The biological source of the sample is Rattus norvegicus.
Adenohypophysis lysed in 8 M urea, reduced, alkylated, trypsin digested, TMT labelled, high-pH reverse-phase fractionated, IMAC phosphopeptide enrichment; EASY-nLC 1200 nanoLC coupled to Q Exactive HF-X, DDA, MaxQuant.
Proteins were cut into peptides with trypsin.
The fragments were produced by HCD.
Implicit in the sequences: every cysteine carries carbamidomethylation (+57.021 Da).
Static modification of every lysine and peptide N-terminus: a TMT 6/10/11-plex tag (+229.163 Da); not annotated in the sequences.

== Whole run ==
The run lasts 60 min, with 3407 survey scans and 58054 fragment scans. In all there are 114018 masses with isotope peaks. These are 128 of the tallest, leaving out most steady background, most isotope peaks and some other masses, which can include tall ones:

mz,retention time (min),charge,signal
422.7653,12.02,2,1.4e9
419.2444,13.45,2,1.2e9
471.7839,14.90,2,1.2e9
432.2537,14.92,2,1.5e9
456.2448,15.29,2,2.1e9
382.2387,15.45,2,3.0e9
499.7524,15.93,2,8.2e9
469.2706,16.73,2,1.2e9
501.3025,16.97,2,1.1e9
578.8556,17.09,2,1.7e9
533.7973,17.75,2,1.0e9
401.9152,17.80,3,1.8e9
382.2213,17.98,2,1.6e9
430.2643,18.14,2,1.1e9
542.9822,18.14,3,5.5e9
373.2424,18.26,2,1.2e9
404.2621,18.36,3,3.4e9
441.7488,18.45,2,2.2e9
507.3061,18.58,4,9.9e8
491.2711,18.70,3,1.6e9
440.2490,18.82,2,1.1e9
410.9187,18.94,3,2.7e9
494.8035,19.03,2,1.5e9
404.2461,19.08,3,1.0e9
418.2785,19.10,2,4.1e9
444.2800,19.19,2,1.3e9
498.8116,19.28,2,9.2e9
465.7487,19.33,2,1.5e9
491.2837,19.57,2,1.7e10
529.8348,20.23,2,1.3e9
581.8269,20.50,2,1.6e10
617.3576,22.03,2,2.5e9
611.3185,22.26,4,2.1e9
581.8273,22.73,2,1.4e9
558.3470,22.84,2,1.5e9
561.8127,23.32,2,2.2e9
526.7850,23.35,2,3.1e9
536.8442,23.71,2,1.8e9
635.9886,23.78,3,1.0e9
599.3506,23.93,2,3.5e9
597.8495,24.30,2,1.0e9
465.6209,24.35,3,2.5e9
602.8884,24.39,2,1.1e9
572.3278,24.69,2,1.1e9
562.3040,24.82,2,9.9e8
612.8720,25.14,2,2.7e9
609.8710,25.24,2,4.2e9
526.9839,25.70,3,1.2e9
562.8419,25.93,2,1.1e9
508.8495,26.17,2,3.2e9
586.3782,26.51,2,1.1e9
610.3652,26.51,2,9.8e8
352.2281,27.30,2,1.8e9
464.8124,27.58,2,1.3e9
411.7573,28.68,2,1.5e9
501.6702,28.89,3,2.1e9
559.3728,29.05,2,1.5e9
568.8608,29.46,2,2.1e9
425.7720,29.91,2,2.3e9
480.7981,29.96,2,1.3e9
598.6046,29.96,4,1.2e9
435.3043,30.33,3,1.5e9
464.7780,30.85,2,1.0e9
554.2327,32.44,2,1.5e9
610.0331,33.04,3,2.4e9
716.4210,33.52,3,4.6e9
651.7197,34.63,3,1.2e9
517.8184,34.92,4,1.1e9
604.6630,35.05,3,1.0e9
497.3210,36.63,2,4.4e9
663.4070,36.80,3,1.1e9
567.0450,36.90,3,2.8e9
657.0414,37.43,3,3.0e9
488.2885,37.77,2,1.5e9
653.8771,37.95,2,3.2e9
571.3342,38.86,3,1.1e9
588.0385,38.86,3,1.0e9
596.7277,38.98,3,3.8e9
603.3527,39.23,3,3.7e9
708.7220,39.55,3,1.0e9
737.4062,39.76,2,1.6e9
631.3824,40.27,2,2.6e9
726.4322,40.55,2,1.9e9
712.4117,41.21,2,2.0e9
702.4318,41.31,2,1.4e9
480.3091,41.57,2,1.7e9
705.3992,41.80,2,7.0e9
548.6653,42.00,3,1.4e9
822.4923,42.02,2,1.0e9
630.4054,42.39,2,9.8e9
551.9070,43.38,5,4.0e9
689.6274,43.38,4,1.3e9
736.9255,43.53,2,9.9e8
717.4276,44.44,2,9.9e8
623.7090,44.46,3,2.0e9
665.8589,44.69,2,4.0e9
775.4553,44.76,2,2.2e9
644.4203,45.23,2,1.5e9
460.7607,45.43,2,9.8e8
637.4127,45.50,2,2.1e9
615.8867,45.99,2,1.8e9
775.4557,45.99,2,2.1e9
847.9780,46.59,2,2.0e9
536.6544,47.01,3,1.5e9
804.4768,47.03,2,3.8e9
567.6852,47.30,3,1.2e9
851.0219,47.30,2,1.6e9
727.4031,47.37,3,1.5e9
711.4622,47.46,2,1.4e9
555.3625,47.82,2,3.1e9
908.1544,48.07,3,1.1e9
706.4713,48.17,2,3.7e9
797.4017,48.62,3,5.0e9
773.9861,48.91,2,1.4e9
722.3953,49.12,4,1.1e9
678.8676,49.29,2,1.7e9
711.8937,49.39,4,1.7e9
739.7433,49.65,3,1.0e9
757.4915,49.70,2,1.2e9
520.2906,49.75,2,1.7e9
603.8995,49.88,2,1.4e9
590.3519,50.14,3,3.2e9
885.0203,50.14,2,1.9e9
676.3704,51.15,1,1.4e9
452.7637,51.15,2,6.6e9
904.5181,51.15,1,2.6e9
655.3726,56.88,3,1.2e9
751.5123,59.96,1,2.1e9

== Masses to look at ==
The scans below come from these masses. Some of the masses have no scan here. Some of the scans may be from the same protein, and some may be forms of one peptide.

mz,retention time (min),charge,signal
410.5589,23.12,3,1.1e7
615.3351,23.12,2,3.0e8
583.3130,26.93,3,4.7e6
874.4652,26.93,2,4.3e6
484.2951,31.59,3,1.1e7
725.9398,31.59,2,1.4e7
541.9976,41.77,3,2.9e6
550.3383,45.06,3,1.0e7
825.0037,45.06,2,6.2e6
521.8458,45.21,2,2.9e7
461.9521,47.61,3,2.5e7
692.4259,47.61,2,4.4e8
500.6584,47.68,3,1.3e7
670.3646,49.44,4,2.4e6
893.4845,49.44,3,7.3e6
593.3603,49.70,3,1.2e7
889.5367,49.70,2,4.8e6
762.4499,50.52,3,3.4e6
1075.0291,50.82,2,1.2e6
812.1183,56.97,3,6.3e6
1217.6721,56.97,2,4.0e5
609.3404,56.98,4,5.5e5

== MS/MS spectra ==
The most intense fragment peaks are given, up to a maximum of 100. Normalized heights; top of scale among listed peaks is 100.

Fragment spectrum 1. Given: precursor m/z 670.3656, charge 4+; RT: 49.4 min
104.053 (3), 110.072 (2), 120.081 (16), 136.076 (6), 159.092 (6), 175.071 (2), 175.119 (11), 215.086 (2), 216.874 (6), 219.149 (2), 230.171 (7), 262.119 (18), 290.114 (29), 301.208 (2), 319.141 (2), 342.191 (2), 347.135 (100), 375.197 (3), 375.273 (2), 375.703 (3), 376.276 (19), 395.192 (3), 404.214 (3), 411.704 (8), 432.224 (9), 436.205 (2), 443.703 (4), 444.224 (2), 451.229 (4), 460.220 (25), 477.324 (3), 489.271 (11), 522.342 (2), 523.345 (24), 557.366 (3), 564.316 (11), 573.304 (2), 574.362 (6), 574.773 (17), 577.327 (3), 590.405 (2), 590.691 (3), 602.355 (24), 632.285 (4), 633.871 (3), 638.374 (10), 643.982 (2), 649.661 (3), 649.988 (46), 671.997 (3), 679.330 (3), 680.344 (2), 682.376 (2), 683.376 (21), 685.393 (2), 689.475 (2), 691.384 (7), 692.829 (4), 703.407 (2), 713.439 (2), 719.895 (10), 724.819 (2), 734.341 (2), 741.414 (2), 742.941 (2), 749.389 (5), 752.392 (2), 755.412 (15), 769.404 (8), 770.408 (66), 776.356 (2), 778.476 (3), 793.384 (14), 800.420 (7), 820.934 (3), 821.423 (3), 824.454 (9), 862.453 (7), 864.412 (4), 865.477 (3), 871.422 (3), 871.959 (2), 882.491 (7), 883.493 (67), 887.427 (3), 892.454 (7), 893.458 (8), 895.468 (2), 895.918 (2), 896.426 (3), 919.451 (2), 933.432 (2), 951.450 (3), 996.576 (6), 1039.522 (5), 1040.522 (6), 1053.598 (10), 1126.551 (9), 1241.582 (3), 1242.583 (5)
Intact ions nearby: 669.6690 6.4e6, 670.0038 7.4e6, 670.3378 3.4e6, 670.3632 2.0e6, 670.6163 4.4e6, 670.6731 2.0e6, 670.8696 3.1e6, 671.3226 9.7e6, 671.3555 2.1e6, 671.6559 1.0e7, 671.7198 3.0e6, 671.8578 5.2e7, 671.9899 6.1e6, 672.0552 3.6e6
Peak labels: y1 +K 376.276, y2 +F 523.345, y3 +D 638.374, y4 +W 824.454, b6 2+ 577.327, b7 2+ +I 633.871, b8 2+ +D 691.384, b9 2+ +G 719.895, b10 2+ +A 755.412, b11 2+ +M 820.934, y4-NH3 2+ 404.214, b8-H2O 2+ 682.376, b12-H2O 2+ 862.453, imm M 104.053, imm F 120.081, imm W 159.092, tag ion 230.171
Sequences that fit:
  KFCTTGIDGAMTIWDFK: secure, 99%
Source protein: Actin-related protein 2/3 complex subunit 1A (Arpc1a, Q99PD4)

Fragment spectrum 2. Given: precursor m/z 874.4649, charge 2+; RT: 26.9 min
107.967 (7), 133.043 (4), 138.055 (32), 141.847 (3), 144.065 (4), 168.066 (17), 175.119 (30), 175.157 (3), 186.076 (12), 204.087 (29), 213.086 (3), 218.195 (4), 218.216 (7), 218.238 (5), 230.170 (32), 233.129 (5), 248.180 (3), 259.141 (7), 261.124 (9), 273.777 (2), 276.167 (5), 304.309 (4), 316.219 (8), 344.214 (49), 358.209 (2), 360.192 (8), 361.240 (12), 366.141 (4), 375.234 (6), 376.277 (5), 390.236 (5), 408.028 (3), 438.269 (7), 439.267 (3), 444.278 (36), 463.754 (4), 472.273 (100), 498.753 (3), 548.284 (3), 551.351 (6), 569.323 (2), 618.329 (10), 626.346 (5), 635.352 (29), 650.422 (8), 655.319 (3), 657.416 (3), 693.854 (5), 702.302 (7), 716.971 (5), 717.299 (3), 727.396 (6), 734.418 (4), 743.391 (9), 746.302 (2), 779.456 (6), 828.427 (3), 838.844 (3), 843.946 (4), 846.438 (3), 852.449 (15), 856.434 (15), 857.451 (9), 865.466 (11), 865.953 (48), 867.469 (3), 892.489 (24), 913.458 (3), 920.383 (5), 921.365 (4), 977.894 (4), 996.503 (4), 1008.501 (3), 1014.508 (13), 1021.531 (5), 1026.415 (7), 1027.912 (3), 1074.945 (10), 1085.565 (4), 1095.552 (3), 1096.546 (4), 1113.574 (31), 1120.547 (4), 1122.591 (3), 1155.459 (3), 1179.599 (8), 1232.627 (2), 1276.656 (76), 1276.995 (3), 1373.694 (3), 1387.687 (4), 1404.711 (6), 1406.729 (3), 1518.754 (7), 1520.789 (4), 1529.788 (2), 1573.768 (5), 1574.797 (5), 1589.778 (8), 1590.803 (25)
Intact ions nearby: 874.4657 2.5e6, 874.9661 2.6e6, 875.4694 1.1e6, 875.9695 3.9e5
Peak labels: y1 +R 175.119, y2 +T 276.167, y3 +V 375.234, y5 +PY 635.352, y6 +V 734.418, y8 +GT 892.489, y9 +E 1021.531, y10 +T 1122.591, y11 +G 1179.599, y12 +P 1276.656, y13 +Q 1404.711, b1 +N 344.214, b2 +Q 472.273, b3 +P 569.323, b4 +G 626.346, b5 +T 727.396, b6 +E 856.434, b7 +G 913.458, b8 +T 1014.508, b9 +V 1113.574, b11 +PY 1373.694, y2-NH3 259.141, y3-NH3 358.209, y5-NH3 618.329, y13-NH3 1387.687, y13-H2O 2+ 693.854, b8-H2O 996.503, b9-NH3 1096.546, a1 316.219, a2 444.278, precursor-H2O 2+ 865.466, precursor-NH3 2+ 865.953, internal PY-CO 233.129, internal PY 261.124, internal VPY 360.192, tag ion 230.170
Sequences that fit:
  NQPGTEGTVPYVTR: secure, 99%
Source protein: Polynucleotide 5'-hydroxyl-kinase NOL9 (Nol9, A0A8I5YBW7)

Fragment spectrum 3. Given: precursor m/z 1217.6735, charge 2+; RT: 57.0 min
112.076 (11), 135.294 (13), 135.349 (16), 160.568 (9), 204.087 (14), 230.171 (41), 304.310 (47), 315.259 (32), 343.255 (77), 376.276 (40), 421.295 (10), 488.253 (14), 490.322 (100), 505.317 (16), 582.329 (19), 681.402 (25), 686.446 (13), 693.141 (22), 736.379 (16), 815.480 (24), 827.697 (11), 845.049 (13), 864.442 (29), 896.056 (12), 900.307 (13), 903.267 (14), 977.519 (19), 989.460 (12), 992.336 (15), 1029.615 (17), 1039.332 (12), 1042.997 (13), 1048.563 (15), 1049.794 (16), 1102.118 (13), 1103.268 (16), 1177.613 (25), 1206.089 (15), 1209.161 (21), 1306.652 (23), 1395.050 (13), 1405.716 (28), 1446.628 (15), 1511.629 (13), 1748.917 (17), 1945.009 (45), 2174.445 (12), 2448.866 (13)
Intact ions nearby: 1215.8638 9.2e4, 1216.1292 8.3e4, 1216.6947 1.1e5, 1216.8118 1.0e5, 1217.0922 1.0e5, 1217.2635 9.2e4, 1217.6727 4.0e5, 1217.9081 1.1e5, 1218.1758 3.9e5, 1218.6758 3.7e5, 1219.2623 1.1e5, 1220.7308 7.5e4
Peak labels: y1 +K 376.276, y2 +E 505.317, y4 +CA 736.379, y5 +Q 864.442, y6 +I 977.519, y7 +A 1048.563, y8 +E 1177.613, y9 +E 1306.652, y10 +V 1405.716, y13 +ETL 1748.917, y15 +PV 1945.009, b1 +I 343.255, b2 +F 490.322, b4 +PV 686.446, b5 +E 815.480, b7 +TL 1029.615, a1 315.259, precursor-NH3 2+ 1209.161, tag ion 230.171
Sequences that fit:
  IFPVETLVEEAIQCAEK: secure, 99%
Source protein: Enoyl-CoA hydratase, mitochondrial (Echs1, P14604)

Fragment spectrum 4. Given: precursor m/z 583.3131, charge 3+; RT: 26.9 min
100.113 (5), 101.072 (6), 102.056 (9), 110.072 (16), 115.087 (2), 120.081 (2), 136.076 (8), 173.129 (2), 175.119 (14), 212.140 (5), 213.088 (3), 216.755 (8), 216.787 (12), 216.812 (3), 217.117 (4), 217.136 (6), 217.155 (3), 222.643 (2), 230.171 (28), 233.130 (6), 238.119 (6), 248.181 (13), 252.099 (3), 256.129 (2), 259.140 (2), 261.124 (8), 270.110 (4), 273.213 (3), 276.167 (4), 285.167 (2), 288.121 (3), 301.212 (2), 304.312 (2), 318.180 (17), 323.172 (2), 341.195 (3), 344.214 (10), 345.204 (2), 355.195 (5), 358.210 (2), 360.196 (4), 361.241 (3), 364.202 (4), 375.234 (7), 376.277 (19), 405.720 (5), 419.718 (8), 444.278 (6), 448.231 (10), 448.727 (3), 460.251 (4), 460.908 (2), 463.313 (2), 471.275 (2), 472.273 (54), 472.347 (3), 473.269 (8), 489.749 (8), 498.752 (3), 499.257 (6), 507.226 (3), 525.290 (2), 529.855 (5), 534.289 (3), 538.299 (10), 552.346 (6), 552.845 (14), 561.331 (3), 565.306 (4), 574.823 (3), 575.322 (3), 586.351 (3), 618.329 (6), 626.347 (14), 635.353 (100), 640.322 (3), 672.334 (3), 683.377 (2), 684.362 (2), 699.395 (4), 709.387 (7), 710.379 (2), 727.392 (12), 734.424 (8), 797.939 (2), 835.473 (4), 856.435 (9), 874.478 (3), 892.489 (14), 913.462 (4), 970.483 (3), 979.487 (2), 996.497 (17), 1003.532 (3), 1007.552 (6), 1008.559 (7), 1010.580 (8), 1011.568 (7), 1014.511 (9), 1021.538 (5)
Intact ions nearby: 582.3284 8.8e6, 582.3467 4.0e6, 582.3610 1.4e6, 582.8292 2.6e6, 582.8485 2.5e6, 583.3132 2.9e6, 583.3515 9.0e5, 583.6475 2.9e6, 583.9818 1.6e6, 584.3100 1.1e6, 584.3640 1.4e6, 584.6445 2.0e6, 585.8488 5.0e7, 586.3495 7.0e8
Same neutral mass as scan 2, in a different charge state and at about the same time. The peaks in common include scan 2's b8, y1, y2, y3, y5, y6, y8 and y9.
Peak labels: y1 +R 175.119, y2 +T 276.167, y3 +V 375.234, y4 +Y 538.299, y5 +P 635.353, y5 2+ 318.180, y6 +V 734.424, y7 +T 835.473, y8 +G 892.489, y9 +E 1021.538, b1 +N 344.214, b2 +Q 472.273, b4 +PG 626.347, b5 +T 727.392, b6 +E 856.435, b7 +G 913.462, b8 +T 1014.511, y2-NH3 259.140, y3-NH3 358.210, y5-NH3 618.329, y8-H2O 874.478, y9-H2O 1003.532, b5-H2O 709.387, b8-H2O 996.497, a2 444.278, internal PY-CO 233.130, internal PGT-H2O 238.119, internal PGT 256.129, internal PY 261.124, internal GTE-H2O 270.110, internal GTE 288.121, internal VPY 360.196, imm Q 101.072, imm E 102.056, imm Y 136.076, tag ion 230.171
Sequences that fit:
  NQPGTEGTVPYVTR: secure, 99%
Source protein: Polynucleotide 5'-hydroxyl-kinase NOL9 (Nol9, A0A8I5YBW7)

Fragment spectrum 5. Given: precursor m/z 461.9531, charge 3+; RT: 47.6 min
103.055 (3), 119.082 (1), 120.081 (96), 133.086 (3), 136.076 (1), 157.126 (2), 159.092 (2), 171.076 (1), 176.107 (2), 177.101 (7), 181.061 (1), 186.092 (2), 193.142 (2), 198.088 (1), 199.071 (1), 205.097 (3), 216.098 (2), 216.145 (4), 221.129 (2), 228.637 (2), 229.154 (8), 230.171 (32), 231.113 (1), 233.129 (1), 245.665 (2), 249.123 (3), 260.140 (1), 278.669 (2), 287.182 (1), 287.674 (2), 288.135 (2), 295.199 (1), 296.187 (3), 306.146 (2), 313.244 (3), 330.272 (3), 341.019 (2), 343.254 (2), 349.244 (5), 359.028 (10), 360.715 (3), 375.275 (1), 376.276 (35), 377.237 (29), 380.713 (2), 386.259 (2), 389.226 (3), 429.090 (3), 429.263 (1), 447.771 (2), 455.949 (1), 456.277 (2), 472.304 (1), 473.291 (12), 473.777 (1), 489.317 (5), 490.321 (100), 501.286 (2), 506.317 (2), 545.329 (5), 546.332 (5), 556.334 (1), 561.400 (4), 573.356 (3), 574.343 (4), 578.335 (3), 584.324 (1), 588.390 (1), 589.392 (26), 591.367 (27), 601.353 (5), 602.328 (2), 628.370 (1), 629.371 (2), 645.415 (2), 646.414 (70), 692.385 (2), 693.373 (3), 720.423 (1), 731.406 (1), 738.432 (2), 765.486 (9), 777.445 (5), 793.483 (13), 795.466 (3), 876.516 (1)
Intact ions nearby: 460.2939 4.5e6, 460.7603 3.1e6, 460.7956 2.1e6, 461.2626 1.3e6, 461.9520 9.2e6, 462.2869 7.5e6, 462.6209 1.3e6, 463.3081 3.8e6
Peak labels: y1 +K 376.276, y2 2+ +N 245.665, y3 +T 591.367, y3 2+ 296.187, y4 +F 738.432, y5 +G 795.466, y6 2+ +V 447.771, b1 +F 377.237, b2 +L 490.321, b3 +V 589.392, b4 +G 646.414, b5 +F 793.483, y2-NH3 473.291, y3-H2O 573.356, y3-NH3 574.343, y3-H2O 2+ 287.182, y3-NH3 2+ 287.674, y4-H2O 720.423, y4-H2O 2+ 360.715, y5-H2O 777.445, y5-H2O 2+ 389.226, b6-H2O 876.516, a1 349.244, a3 561.400, a5 765.486, precursor-H2O 3+ 455.949, precursor-NH3 3+ 456.277, internal GF-CO 177.101, internal TN-H2O 198.088, internal GF 205.097, internal TN 216.098, internal FT-CO 221.129, internal FT-H2O 231.113, internal FT 249.123, internal GFT-H2O 288.135, internal GFT 306.146, imm F 120.081, tag ion 230.171
Sequences that fit:
  FLVGFTNK: secure, 99%
Source protein: Translocon-associated protein subunit alpha (Ssr1, Q7TPJ0)

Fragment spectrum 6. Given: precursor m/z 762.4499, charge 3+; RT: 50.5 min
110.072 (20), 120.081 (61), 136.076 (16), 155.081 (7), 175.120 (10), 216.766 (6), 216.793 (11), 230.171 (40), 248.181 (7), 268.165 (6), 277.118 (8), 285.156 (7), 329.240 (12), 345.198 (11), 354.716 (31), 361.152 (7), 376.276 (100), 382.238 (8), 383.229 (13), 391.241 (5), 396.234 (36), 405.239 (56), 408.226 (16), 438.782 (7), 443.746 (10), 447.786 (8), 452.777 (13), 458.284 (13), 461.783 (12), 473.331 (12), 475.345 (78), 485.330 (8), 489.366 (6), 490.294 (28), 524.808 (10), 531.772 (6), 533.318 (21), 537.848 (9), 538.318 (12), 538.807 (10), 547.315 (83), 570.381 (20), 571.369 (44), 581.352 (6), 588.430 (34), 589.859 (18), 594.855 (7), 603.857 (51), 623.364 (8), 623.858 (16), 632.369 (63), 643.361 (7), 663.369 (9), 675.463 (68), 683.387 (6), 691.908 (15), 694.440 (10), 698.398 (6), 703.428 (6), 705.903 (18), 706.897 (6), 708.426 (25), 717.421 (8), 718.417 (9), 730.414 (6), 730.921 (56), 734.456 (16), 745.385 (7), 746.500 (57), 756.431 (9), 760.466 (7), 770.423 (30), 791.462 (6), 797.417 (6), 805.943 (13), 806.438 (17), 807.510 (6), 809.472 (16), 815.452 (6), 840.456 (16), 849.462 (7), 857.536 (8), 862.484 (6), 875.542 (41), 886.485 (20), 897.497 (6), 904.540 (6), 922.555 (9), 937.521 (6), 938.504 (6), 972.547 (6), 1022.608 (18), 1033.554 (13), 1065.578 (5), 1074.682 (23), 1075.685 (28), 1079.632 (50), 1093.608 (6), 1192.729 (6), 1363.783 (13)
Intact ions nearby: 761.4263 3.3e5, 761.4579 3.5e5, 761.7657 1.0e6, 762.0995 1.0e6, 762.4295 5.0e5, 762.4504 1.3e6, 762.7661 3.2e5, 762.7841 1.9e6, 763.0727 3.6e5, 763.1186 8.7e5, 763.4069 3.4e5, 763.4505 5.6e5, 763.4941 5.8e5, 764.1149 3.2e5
Peak labels: y1 +K 376.276, y2 +V 475.345, y3 +L 588.430, y4 +S 675.463, y5 +A 746.500, y6 +E 875.542, y7 +F 1022.608, y8 +G 1079.632, y11 +GNL 1363.783, b1 +D 345.198, b2 +I 458.284, b3 +I 571.369, b4 +H 708.426, b4 2+ 354.716, b5 +T 809.472, b5 2+ 405.239, b6 +I 922.555, b6 2+ 461.783, b7 2+ +G 490.294, b8 2+ +N 547.315, b9 2+ +L 603.857, b10 2+ +G 632.369, b11 2+ +F 705.903, b12 2+ +E 770.423, b13 2+ +A 805.943, b14 2+ +S 849.462, y6-H2O 857.536, b5-H2O 791.462, b5-H2O 2+ 396.234, b6-H2O 904.540, b6-H2O 2+ 452.777, b8-NH3 2+ 538.807, b9-H2O 2+ 594.855, b10-H2O 2+ 623.364, b10-NH3 2+ 623.858, b14-H2O 2+ 840.456, internal FE 277.118, internal IGN 285.156, imm H 110.072, imm F 120.081, tag ion 230.171, b13 2+ 13C 806.438
Sequences that fit:
  DIIHTIGNLGFEASLVK: secure, 99%
Source protein: Copper-transporting ATPase 1 (Atp7a, P70705)

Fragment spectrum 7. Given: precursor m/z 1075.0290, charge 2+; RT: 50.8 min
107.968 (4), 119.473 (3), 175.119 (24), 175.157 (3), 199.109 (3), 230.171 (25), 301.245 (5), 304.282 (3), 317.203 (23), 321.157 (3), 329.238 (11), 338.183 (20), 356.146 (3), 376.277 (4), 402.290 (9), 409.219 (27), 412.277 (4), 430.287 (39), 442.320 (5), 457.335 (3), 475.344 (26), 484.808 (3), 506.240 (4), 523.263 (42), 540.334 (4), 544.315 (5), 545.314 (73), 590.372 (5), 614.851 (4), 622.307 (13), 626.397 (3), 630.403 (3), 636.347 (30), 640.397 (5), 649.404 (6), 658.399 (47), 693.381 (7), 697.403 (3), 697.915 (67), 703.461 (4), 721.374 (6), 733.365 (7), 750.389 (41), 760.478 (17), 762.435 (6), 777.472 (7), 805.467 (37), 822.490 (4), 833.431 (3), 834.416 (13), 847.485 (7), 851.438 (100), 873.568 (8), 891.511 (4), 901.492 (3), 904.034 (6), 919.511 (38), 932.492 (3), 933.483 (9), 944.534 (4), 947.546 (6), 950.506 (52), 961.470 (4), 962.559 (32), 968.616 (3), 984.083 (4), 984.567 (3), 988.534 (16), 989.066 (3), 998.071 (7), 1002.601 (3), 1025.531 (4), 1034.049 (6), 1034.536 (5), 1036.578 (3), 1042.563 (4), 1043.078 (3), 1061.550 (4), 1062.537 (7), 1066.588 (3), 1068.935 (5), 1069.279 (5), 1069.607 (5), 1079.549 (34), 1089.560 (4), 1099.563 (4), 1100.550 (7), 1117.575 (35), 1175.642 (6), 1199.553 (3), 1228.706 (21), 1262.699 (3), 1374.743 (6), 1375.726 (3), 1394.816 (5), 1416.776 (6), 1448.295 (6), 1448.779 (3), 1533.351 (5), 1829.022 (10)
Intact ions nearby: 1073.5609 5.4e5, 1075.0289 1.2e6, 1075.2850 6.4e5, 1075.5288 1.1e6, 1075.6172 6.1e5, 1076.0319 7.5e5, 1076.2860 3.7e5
Peak labels: none
Sequences that fit: not identified

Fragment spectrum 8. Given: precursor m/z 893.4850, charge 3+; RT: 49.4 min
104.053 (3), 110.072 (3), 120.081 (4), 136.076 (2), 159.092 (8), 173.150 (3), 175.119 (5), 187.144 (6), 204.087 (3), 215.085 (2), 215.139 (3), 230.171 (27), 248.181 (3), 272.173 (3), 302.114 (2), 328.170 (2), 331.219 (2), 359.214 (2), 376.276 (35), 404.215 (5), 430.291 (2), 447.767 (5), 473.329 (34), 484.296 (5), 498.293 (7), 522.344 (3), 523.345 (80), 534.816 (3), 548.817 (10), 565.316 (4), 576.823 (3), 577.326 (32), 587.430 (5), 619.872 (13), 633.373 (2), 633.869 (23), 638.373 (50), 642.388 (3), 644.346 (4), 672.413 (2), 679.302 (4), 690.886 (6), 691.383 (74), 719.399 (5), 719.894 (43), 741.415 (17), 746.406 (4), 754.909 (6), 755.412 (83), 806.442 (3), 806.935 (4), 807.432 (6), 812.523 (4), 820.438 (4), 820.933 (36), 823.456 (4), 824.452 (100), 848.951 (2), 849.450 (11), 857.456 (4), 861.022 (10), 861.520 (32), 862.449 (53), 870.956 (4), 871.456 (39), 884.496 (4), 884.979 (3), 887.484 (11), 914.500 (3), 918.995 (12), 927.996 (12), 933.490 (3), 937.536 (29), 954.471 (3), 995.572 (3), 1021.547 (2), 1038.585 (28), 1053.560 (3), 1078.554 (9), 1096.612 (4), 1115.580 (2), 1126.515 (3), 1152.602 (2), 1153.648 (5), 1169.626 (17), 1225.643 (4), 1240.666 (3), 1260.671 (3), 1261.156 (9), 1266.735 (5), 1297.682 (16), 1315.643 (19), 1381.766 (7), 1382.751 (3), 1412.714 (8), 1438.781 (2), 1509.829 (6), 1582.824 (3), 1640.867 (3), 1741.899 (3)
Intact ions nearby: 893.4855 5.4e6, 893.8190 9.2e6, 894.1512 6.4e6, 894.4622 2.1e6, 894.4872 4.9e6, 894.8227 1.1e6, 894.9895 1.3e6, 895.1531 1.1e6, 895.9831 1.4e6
The same neutral mass as scan 1, at another charge and at about the same time. Recurring here: scan 1's b8 2+, b9 2+, b10 2+, b11 2+, y1, y2, y3 and y4.
Peak labels: y1 +K 376.276, y2 +F 523.345, y3 +D 638.373, y4 +W 824.452, y5 +I 937.536, y6 +T 1038.585, y7 +M 1169.626, y8 +A 1240.666, y9 +G 1297.682, y10 +D 1412.714, y12 +GI 1582.824, b1 +K 587.430, b3 2+ +FC 447.767, b4 +T 995.572, b4 2+ 498.293, b5 2+ +T 548.817, b6 +G 1153.648, b6 2+ 577.326, b7 +I 1266.735, b7 2+ 633.869, b8 +D 1381.766, b8 2+ 691.383, b9 +G 1438.781, b9 2+ 719.894, b10 +A 1509.829, b10 2+ 755.412, b11 +M 1640.867, b11 2+ 820.933, b12 +T 1741.899, b12 2+ 871.456, b13 2+ +I 927.996, b15 2+ +WD 1078.554, y4-H2O 806.442, y4-NH3 807.432, y4-NH3 2+ 404.215, y7-NH3 1152.602, b10-H2O 2+ 746.406, b12-H2O 2+ 862.449, b13-H2O 2+ 918.995, precursor-H2O 3+ 887.484, internal TI-CO 187.144, internal TI 215.139, internal WD 302.114, imm M 104.053, imm F 120.081, imm W 159.092, tag ion 230.171
Sequences that fit:
  KFCTTGIDGAMTIWDFK: secure, 99%
Source protein: Actin-related protein 2/3 complex subunit 1A (Arpc1a, Q99PD4)

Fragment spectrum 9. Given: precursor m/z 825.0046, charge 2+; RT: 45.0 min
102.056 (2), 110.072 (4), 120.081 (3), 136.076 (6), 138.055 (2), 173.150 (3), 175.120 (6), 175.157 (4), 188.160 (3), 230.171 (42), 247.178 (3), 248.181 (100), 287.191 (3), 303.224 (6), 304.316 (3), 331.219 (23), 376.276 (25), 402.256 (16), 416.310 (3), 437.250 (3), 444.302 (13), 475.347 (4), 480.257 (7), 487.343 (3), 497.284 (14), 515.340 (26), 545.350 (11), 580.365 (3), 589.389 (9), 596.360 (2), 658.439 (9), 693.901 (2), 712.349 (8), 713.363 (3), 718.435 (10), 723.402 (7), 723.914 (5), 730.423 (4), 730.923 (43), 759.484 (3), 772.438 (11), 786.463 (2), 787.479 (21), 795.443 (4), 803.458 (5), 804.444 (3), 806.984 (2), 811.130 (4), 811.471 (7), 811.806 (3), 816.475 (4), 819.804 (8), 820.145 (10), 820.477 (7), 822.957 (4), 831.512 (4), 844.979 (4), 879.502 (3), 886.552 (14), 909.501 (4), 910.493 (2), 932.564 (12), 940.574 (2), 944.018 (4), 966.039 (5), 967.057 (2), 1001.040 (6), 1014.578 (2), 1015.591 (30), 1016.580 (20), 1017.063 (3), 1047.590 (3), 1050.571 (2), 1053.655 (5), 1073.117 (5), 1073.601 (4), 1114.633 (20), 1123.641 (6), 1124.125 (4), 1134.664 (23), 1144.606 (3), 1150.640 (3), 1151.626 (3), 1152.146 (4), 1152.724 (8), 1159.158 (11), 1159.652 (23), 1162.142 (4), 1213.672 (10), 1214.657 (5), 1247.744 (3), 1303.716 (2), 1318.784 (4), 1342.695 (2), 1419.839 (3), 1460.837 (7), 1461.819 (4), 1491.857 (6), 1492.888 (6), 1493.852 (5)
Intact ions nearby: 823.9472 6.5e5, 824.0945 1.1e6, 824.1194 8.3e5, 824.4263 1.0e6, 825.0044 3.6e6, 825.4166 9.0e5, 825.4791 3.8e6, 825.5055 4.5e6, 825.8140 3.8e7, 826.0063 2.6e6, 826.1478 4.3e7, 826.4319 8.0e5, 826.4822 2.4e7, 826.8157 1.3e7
Peak labels: y1 +R 175.120, y4 +PPQ 497.284, y5 +V 596.360, y10 1134.664, y11 +L 1247.744, y12 +A 1318.784, b1 +T 331.219, b2 +A 402.256, b3 +L 515.340, b7 940.574, b8 +I 1053.655, b9 +V 1152.724, y4-NH3 480.257, a1 303.224, a3 487.343, tag ion 230.171
Sequences that fit:
  TALPLNTIVPPQR: secure, 99%
Source protein: Translocon-associated protein subunit alpha (Ssr1, Q7TPJ0)

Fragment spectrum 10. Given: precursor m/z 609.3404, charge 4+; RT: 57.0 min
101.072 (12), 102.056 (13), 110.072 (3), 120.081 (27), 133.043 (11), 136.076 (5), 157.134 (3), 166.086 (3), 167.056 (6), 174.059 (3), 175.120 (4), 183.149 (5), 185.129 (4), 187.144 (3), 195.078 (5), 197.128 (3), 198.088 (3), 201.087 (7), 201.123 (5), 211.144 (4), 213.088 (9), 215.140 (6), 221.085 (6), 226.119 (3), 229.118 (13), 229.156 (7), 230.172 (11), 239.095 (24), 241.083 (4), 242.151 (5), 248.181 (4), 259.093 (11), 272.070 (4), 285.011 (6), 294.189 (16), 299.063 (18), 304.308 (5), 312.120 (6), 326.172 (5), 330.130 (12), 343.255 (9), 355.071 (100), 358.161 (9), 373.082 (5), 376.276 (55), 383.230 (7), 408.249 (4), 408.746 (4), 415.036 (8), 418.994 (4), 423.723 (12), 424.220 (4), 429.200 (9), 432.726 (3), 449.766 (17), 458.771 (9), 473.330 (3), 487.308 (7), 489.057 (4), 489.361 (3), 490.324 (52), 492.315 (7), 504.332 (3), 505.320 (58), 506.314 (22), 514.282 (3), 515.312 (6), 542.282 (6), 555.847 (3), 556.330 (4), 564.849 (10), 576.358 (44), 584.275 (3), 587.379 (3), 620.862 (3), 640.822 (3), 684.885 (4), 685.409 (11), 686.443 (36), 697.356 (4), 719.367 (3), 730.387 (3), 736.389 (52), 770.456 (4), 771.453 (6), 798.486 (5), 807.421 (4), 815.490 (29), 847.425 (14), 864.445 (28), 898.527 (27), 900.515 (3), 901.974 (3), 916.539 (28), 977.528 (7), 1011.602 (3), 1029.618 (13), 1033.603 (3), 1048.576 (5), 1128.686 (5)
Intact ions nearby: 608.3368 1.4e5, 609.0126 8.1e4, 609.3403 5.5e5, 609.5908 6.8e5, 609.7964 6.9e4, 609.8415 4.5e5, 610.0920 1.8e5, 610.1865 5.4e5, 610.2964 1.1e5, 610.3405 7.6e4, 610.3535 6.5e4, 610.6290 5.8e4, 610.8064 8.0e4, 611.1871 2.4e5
Same neutral mass as scan 3, at another charge and at about the same time. The peaks in common include scan 3's b5, b7, y1, y2, y4, y5, y6 and y7.
Peak labels: y1 +K 376.276, y2 +E 505.320, y3 +A 576.358, y4 +C 736.389, y5 +Q 864.445, y5 2+ 432.726, y6 +I 977.528, y7 +A 1048.576, b1 +I 343.255, b2 +F 490.324, b3 +P 587.379, b4 +V 686.443, b5 +E 815.490, b6 +T 916.539, b7 +L 1029.618, b8 +V 1128.686, y2-H2O 487.308, y4-NH3 719.367, y5-NH3 847.425, y5-H2O 2+ 423.723, y5-NH3 2+ 424.220, b6-H2O 898.527, b7-H2O 1011.602, internal AI-CO 157.134, internal AI 185.129, internal TL-CO 187.144, internal PV 197.128, internal EA 201.087, internal VE-CO 201.123, internal TL 215.140, internal VE 229.118, internal EE-H2O 241.083, internal IQ 242.151, internal EE 259.093, internal EEA-H2O 312.120, internal PVE 326.172, internal EEA 330.130, internal VEE 358.161, internal VEEA 429.200, imm Q 101.072, imm E 102.056, imm F 120.081, imm C(cam) 133.043, tag ion 230.172
Sequences that fit:
  IFPVETLVEEAIQCAEK: secure, 99%
Source protein: Enoyl-CoA hydratase, mitochondrial (Echs1, P14604)

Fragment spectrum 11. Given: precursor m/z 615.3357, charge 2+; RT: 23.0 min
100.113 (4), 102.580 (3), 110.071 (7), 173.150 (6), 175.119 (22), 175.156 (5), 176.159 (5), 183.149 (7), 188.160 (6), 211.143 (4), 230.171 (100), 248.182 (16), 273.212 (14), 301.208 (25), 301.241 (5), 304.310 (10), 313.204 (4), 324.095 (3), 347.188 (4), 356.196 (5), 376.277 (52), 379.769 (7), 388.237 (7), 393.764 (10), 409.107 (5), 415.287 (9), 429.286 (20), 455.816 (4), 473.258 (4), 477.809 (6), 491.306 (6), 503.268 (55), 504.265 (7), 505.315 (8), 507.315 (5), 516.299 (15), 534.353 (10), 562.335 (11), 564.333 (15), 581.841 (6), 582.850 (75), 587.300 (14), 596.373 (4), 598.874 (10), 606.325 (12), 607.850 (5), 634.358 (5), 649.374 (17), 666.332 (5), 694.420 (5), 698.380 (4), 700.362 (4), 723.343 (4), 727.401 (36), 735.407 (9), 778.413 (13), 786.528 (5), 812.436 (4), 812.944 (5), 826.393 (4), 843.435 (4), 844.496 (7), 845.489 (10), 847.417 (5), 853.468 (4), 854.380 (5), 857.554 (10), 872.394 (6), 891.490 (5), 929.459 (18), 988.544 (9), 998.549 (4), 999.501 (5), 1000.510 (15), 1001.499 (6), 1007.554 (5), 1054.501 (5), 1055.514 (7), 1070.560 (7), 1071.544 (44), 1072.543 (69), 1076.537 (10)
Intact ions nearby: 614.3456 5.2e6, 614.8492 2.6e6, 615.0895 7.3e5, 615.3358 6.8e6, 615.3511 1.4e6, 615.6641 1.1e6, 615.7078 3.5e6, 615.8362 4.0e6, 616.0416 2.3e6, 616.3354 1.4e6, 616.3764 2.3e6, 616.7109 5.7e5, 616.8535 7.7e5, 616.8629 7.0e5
Peak labels: y1 +K 376.277, y2 +M 507.315, y3 +G 564.333, y4 +Y 727.401, y6 +SD 929.459, b1 +A 301.208, b2 +S 388.237, b3 +D 503.268, b4 +Y 666.332, b5 +G 723.343, b6 +M 854.380, a1 273.212, a6 826.393, precursor-H2O 2+ 606.325, tag ion 230.171
Sequences that fit:
  ASDYGMK: secure, 99%
Source protein: Malectin (Mlec, Q5FVQ4)
Another precursor seems to contribute: KAGAAPIESADK, charge 3, m/z 615.71; its peaks: y2 491.306, y3 562.335, y4 649.374, y5 778.413, b5 857.554, y7 988.544

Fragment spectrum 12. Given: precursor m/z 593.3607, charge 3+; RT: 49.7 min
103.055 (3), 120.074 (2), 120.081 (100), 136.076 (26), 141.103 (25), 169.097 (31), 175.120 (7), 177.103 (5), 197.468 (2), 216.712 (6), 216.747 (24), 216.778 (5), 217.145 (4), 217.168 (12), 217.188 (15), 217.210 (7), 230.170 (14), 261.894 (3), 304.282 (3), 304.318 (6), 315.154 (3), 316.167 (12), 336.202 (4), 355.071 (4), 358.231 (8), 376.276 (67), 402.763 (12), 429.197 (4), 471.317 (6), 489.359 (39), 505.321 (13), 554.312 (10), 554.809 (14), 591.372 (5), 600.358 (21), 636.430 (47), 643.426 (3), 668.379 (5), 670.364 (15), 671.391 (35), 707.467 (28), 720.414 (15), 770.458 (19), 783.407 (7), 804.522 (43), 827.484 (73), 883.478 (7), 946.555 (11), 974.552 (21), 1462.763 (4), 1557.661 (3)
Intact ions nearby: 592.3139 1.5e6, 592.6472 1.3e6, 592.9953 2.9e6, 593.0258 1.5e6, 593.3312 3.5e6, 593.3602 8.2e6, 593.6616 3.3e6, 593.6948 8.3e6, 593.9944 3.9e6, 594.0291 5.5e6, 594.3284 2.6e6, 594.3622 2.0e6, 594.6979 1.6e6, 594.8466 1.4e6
Peak labels: y1 +K 376.276, y2 +I 489.359, y3 +F 636.430, y4 +A 707.467, y5 +P 804.522, y5 2+ 402.763, b1 +Q 358.231, b2 +I 471.317, b3 +E 600.358, b4 +A 671.391, b5 +V 770.458, b6 +G 827.484, b7 +F 974.552, a7 946.555, internal PA-CO 141.103, internal PA 169.097, internal FPA 316.167, imm F 120.081, tag ion 230.170
Sequences that fit:
  QIEAVGFPAFIK: secure, 99%
Source protein: Copper-transporting ATPase 1 (Atp7a, P70705)
Another precursor seems to contribute: TFLEYLDYEK, charge 3, m/z 593.66; its peaks: y2 505.321, b3 591.372, y3 668.379, b4 720.414, y4 783.407, b5 883.478

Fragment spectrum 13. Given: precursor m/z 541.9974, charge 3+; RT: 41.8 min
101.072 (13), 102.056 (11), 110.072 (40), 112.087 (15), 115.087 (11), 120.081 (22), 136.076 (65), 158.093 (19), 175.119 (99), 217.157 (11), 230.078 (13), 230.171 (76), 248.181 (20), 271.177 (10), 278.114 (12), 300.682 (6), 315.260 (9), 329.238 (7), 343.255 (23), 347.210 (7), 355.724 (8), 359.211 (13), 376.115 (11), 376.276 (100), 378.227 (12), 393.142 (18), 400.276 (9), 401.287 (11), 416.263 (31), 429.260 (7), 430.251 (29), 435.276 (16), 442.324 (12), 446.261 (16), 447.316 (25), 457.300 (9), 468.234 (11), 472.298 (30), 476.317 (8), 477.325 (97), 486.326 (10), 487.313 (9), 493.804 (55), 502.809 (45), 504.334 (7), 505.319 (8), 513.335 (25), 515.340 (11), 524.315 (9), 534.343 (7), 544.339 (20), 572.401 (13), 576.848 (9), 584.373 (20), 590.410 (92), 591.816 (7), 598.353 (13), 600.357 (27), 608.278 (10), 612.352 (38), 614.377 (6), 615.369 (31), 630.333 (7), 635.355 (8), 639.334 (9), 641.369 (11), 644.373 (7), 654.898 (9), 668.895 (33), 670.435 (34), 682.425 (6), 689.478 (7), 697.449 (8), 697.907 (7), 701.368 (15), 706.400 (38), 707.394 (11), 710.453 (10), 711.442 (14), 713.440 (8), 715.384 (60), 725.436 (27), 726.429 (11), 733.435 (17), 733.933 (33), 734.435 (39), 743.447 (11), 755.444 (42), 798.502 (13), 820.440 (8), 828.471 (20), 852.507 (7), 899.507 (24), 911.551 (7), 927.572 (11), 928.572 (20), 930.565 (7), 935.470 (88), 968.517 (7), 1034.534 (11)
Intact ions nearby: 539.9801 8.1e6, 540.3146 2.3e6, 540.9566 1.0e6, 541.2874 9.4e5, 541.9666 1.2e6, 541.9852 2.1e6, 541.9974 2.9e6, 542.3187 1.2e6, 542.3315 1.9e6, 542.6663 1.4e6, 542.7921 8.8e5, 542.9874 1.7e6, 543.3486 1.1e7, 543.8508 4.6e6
Peak labels: y1 +R 175.119, y3 +LL 401.287, y6 +PQE 755.444, y6 2+ 378.227, y7 +R 911.551, y9 2+ +QL 576.848, y10 2+ +E 641.369, b1 +L 343.255, b2 +E 472.298, b3 +Q 600.357, b4 +L 713.440, b5 2+ +R 435.276, b8 2+ +PQE 612.352, b9 2+ +L 668.895, b10 2+ +L 725.436, y1-NH3 158.093, y2-NH3 271.177, b5-NH3 852.507, a1 315.260, imm Q 101.072, imm E 102.056, imm R-NH3 112.087, tag ion 230.171
Sequences that fit:
  LEQLRPQELLR: secure, 99%
Source protein: Gse1 coiled-coil protein (Gse1, A0A8I6AG34)

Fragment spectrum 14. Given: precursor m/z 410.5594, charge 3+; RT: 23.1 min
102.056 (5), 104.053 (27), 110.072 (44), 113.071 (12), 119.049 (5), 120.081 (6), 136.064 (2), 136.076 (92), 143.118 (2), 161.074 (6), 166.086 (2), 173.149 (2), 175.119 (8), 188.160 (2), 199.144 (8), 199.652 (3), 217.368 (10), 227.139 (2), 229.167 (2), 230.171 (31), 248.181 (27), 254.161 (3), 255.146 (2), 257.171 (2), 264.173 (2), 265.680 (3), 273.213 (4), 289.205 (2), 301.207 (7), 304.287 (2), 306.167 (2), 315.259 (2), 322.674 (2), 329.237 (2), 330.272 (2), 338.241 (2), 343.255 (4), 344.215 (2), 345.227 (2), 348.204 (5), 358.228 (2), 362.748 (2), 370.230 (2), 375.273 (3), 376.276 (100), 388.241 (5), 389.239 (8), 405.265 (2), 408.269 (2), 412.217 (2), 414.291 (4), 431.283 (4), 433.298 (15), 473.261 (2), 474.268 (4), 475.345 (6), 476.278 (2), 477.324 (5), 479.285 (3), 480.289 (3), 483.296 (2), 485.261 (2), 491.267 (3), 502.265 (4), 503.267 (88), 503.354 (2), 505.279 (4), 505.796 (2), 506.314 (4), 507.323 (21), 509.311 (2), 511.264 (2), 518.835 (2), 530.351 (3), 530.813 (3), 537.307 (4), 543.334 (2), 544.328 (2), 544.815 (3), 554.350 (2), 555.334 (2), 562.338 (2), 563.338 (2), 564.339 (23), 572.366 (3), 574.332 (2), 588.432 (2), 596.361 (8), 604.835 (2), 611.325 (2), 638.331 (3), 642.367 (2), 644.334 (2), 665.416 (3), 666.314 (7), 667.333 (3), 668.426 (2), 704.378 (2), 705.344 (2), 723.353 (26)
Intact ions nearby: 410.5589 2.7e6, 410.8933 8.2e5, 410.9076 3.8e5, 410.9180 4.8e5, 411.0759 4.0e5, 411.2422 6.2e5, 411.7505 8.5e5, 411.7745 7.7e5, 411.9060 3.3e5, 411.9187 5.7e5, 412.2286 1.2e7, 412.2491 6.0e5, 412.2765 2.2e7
Same neutral mass as scan 11, in a different charge state and at about the same time. Shared peaks include scan 11's b1, b2, b3, b5, y1 and y3.
Peak labels: y1 +K 376.276, y2 2+ +M 254.161, y3 +G 564.339, b1 +A 301.207, b2 +S 388.241, b3 +D 503.267, b5 +YG 723.353, b2-H2O 370.230, b3-H2O 485.261, b5-H2O 705.344, a1 273.213, imm M 104.053, imm Y 136.076, tag ion 230.171
Sequences that fit:
  ASDYGMK: secure, 98%
Source protein: Malectin (Mlec, Q5FVQ4)

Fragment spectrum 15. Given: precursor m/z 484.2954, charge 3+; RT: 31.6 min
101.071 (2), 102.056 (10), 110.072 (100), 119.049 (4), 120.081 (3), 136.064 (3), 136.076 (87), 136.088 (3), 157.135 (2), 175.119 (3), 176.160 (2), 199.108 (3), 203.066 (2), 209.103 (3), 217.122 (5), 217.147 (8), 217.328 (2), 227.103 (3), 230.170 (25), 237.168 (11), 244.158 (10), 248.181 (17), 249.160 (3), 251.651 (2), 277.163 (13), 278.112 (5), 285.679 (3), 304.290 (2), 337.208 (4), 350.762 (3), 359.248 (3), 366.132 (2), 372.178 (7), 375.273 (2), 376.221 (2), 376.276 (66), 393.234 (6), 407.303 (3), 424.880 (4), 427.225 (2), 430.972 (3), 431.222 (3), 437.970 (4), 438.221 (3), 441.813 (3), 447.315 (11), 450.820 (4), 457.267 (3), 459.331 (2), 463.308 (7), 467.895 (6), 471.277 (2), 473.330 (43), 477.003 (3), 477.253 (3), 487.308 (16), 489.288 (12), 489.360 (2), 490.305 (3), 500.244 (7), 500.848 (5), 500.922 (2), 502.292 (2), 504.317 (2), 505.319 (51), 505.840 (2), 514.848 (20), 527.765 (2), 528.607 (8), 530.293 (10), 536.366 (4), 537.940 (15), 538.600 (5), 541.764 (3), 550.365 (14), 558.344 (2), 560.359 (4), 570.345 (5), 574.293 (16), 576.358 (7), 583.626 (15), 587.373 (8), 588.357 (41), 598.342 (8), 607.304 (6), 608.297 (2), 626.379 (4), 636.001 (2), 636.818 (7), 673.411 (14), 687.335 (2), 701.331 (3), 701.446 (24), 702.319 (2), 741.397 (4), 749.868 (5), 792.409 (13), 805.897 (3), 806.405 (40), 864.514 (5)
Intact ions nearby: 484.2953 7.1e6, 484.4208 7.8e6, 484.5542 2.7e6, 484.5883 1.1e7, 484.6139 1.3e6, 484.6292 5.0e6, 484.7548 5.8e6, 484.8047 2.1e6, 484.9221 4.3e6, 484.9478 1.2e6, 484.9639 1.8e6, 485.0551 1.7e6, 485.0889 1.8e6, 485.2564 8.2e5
Peak labels: y1 +K 376.276, y2 +P 473.330, y2 2+ 237.168, y3 +N 587.373, b3 +SAT 489.288, b4 +V 588.357, b5 +I 701.446, y1-NH3 359.248, y3-NH3 2+ 285.679, b3-H2O 471.277, b4-H2O 570.345, a4 560.359, internal VIY 376.221, imm Y 136.076, tag ion 230.170
Sequences that fit:
  SATVIYNPK: secure, 99%
Source protein: Copper-transporting ATPase 1 (Atp7a, P70705)

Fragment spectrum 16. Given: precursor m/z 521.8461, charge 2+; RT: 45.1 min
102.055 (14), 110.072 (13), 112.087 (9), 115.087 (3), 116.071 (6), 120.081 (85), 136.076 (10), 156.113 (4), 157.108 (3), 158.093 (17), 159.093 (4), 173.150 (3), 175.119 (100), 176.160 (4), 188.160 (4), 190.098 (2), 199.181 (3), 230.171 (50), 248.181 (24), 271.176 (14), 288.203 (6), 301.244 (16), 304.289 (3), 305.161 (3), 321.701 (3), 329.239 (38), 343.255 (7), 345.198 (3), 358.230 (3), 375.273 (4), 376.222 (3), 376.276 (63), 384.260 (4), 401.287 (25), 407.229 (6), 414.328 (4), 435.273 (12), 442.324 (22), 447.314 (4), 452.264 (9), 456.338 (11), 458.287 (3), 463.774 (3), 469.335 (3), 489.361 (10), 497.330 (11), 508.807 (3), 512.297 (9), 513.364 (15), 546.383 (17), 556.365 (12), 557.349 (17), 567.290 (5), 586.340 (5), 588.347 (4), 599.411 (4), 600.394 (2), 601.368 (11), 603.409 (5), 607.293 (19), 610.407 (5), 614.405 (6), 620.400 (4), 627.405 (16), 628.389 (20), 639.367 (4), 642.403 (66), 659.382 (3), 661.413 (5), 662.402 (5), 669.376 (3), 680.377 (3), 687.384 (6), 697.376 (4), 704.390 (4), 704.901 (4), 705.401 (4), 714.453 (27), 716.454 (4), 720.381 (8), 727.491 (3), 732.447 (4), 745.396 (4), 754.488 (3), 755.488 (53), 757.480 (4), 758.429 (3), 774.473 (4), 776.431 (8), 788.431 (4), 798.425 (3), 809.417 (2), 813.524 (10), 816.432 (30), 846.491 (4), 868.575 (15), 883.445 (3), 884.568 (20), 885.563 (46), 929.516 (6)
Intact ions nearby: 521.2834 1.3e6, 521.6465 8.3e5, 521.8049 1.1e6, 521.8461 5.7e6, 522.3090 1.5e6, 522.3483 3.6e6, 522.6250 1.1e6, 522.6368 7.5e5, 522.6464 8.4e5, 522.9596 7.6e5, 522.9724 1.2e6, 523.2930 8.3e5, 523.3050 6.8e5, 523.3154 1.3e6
Peak labels: y1 +R 175.119, y2 +I 288.203, y3 +L 401.287, y5 +AE 601.368, y6 +I 714.453, b1 +V 329.239, b2 +I 442.324, b3 +A 513.364, b4 +E 642.403, b5 +L 755.488, b6 +I 868.575, y1-H2O 157.108, y1-NH3 158.093, y2-NH3 271.176, y3-NH3 384.260, a1 301.244, a2 414.328, a4 614.405, a5 727.491, imm E 102.055, imm R-NH3 112.087, tag ion 230.171
Sequences that fit:
  VIAELIR: uncertain, 55%
  VIAEILR: outside chance, 35%
Mass alone cannot separate the I and L versions.
Source protein: Copper-transporting ATPase 1 (Atp7a, P70705)

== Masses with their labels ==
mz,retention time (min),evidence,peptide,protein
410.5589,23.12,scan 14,ASDYGMK,Mlec
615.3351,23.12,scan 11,ASDYGMK,Mlec
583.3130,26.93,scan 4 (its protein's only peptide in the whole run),NQPGTEGTVPYVTR,Nol9 (rests on one peptide)
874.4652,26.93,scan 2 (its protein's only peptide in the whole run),NQPGTEGTVPYVTR,Nol9 (rests on one peptide)
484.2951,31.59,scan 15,SATVIYNPK,Atp7a
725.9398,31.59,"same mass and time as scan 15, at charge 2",SATVIYNPK,Atp7a
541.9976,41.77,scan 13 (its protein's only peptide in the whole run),LEQLRPQELLR,Gse1 (rests on one peptide)
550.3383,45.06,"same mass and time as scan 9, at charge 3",TALPLNTIVPPQR,Ssr1
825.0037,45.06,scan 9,TALPLNTIVPPQR,Ssr1
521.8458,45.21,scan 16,VIAELIR (I or L uncertain),Atp7a
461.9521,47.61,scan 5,FLVGFTNK,Ssr1
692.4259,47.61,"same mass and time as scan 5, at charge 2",FLVGFTNK,Ssr1
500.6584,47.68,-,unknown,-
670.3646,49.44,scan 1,KFCTTGIDGAMTIWDFK,Arpc1a
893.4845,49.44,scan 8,KFCTTGIDGAMTIWDFK,Arpc1a
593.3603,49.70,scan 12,QIEAVGFPAFIK,Atp7a
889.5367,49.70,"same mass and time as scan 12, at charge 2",QIEAVGFPAFIK,Atp7a
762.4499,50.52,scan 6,DIIHTIGNLGFEASLVK,Atp7a
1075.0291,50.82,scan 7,unknown,-
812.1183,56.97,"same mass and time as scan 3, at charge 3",IFPVETLVEEAIQCAEK,Echs1
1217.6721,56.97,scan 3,IFPVETLVEEAIQCAEK,Echs1
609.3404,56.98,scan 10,IFPVETLVEEAIQCAEK,Echs1

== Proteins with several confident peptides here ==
- Scans 5 and 9: 2 peptides of Translocon-associated protein subunit alpha (Ssr1, Q7TPJ0). These scans cover residues 104-111 and 139-151 of its 319 residues.
- Scans 6, 12, 15 and 16: 4 peptides of Copper-transporting ATPase 1 (Atp7a, P70705). These scans cover residues 47-55, 228-239, 533-539 and 609-625 of its 1492 residues.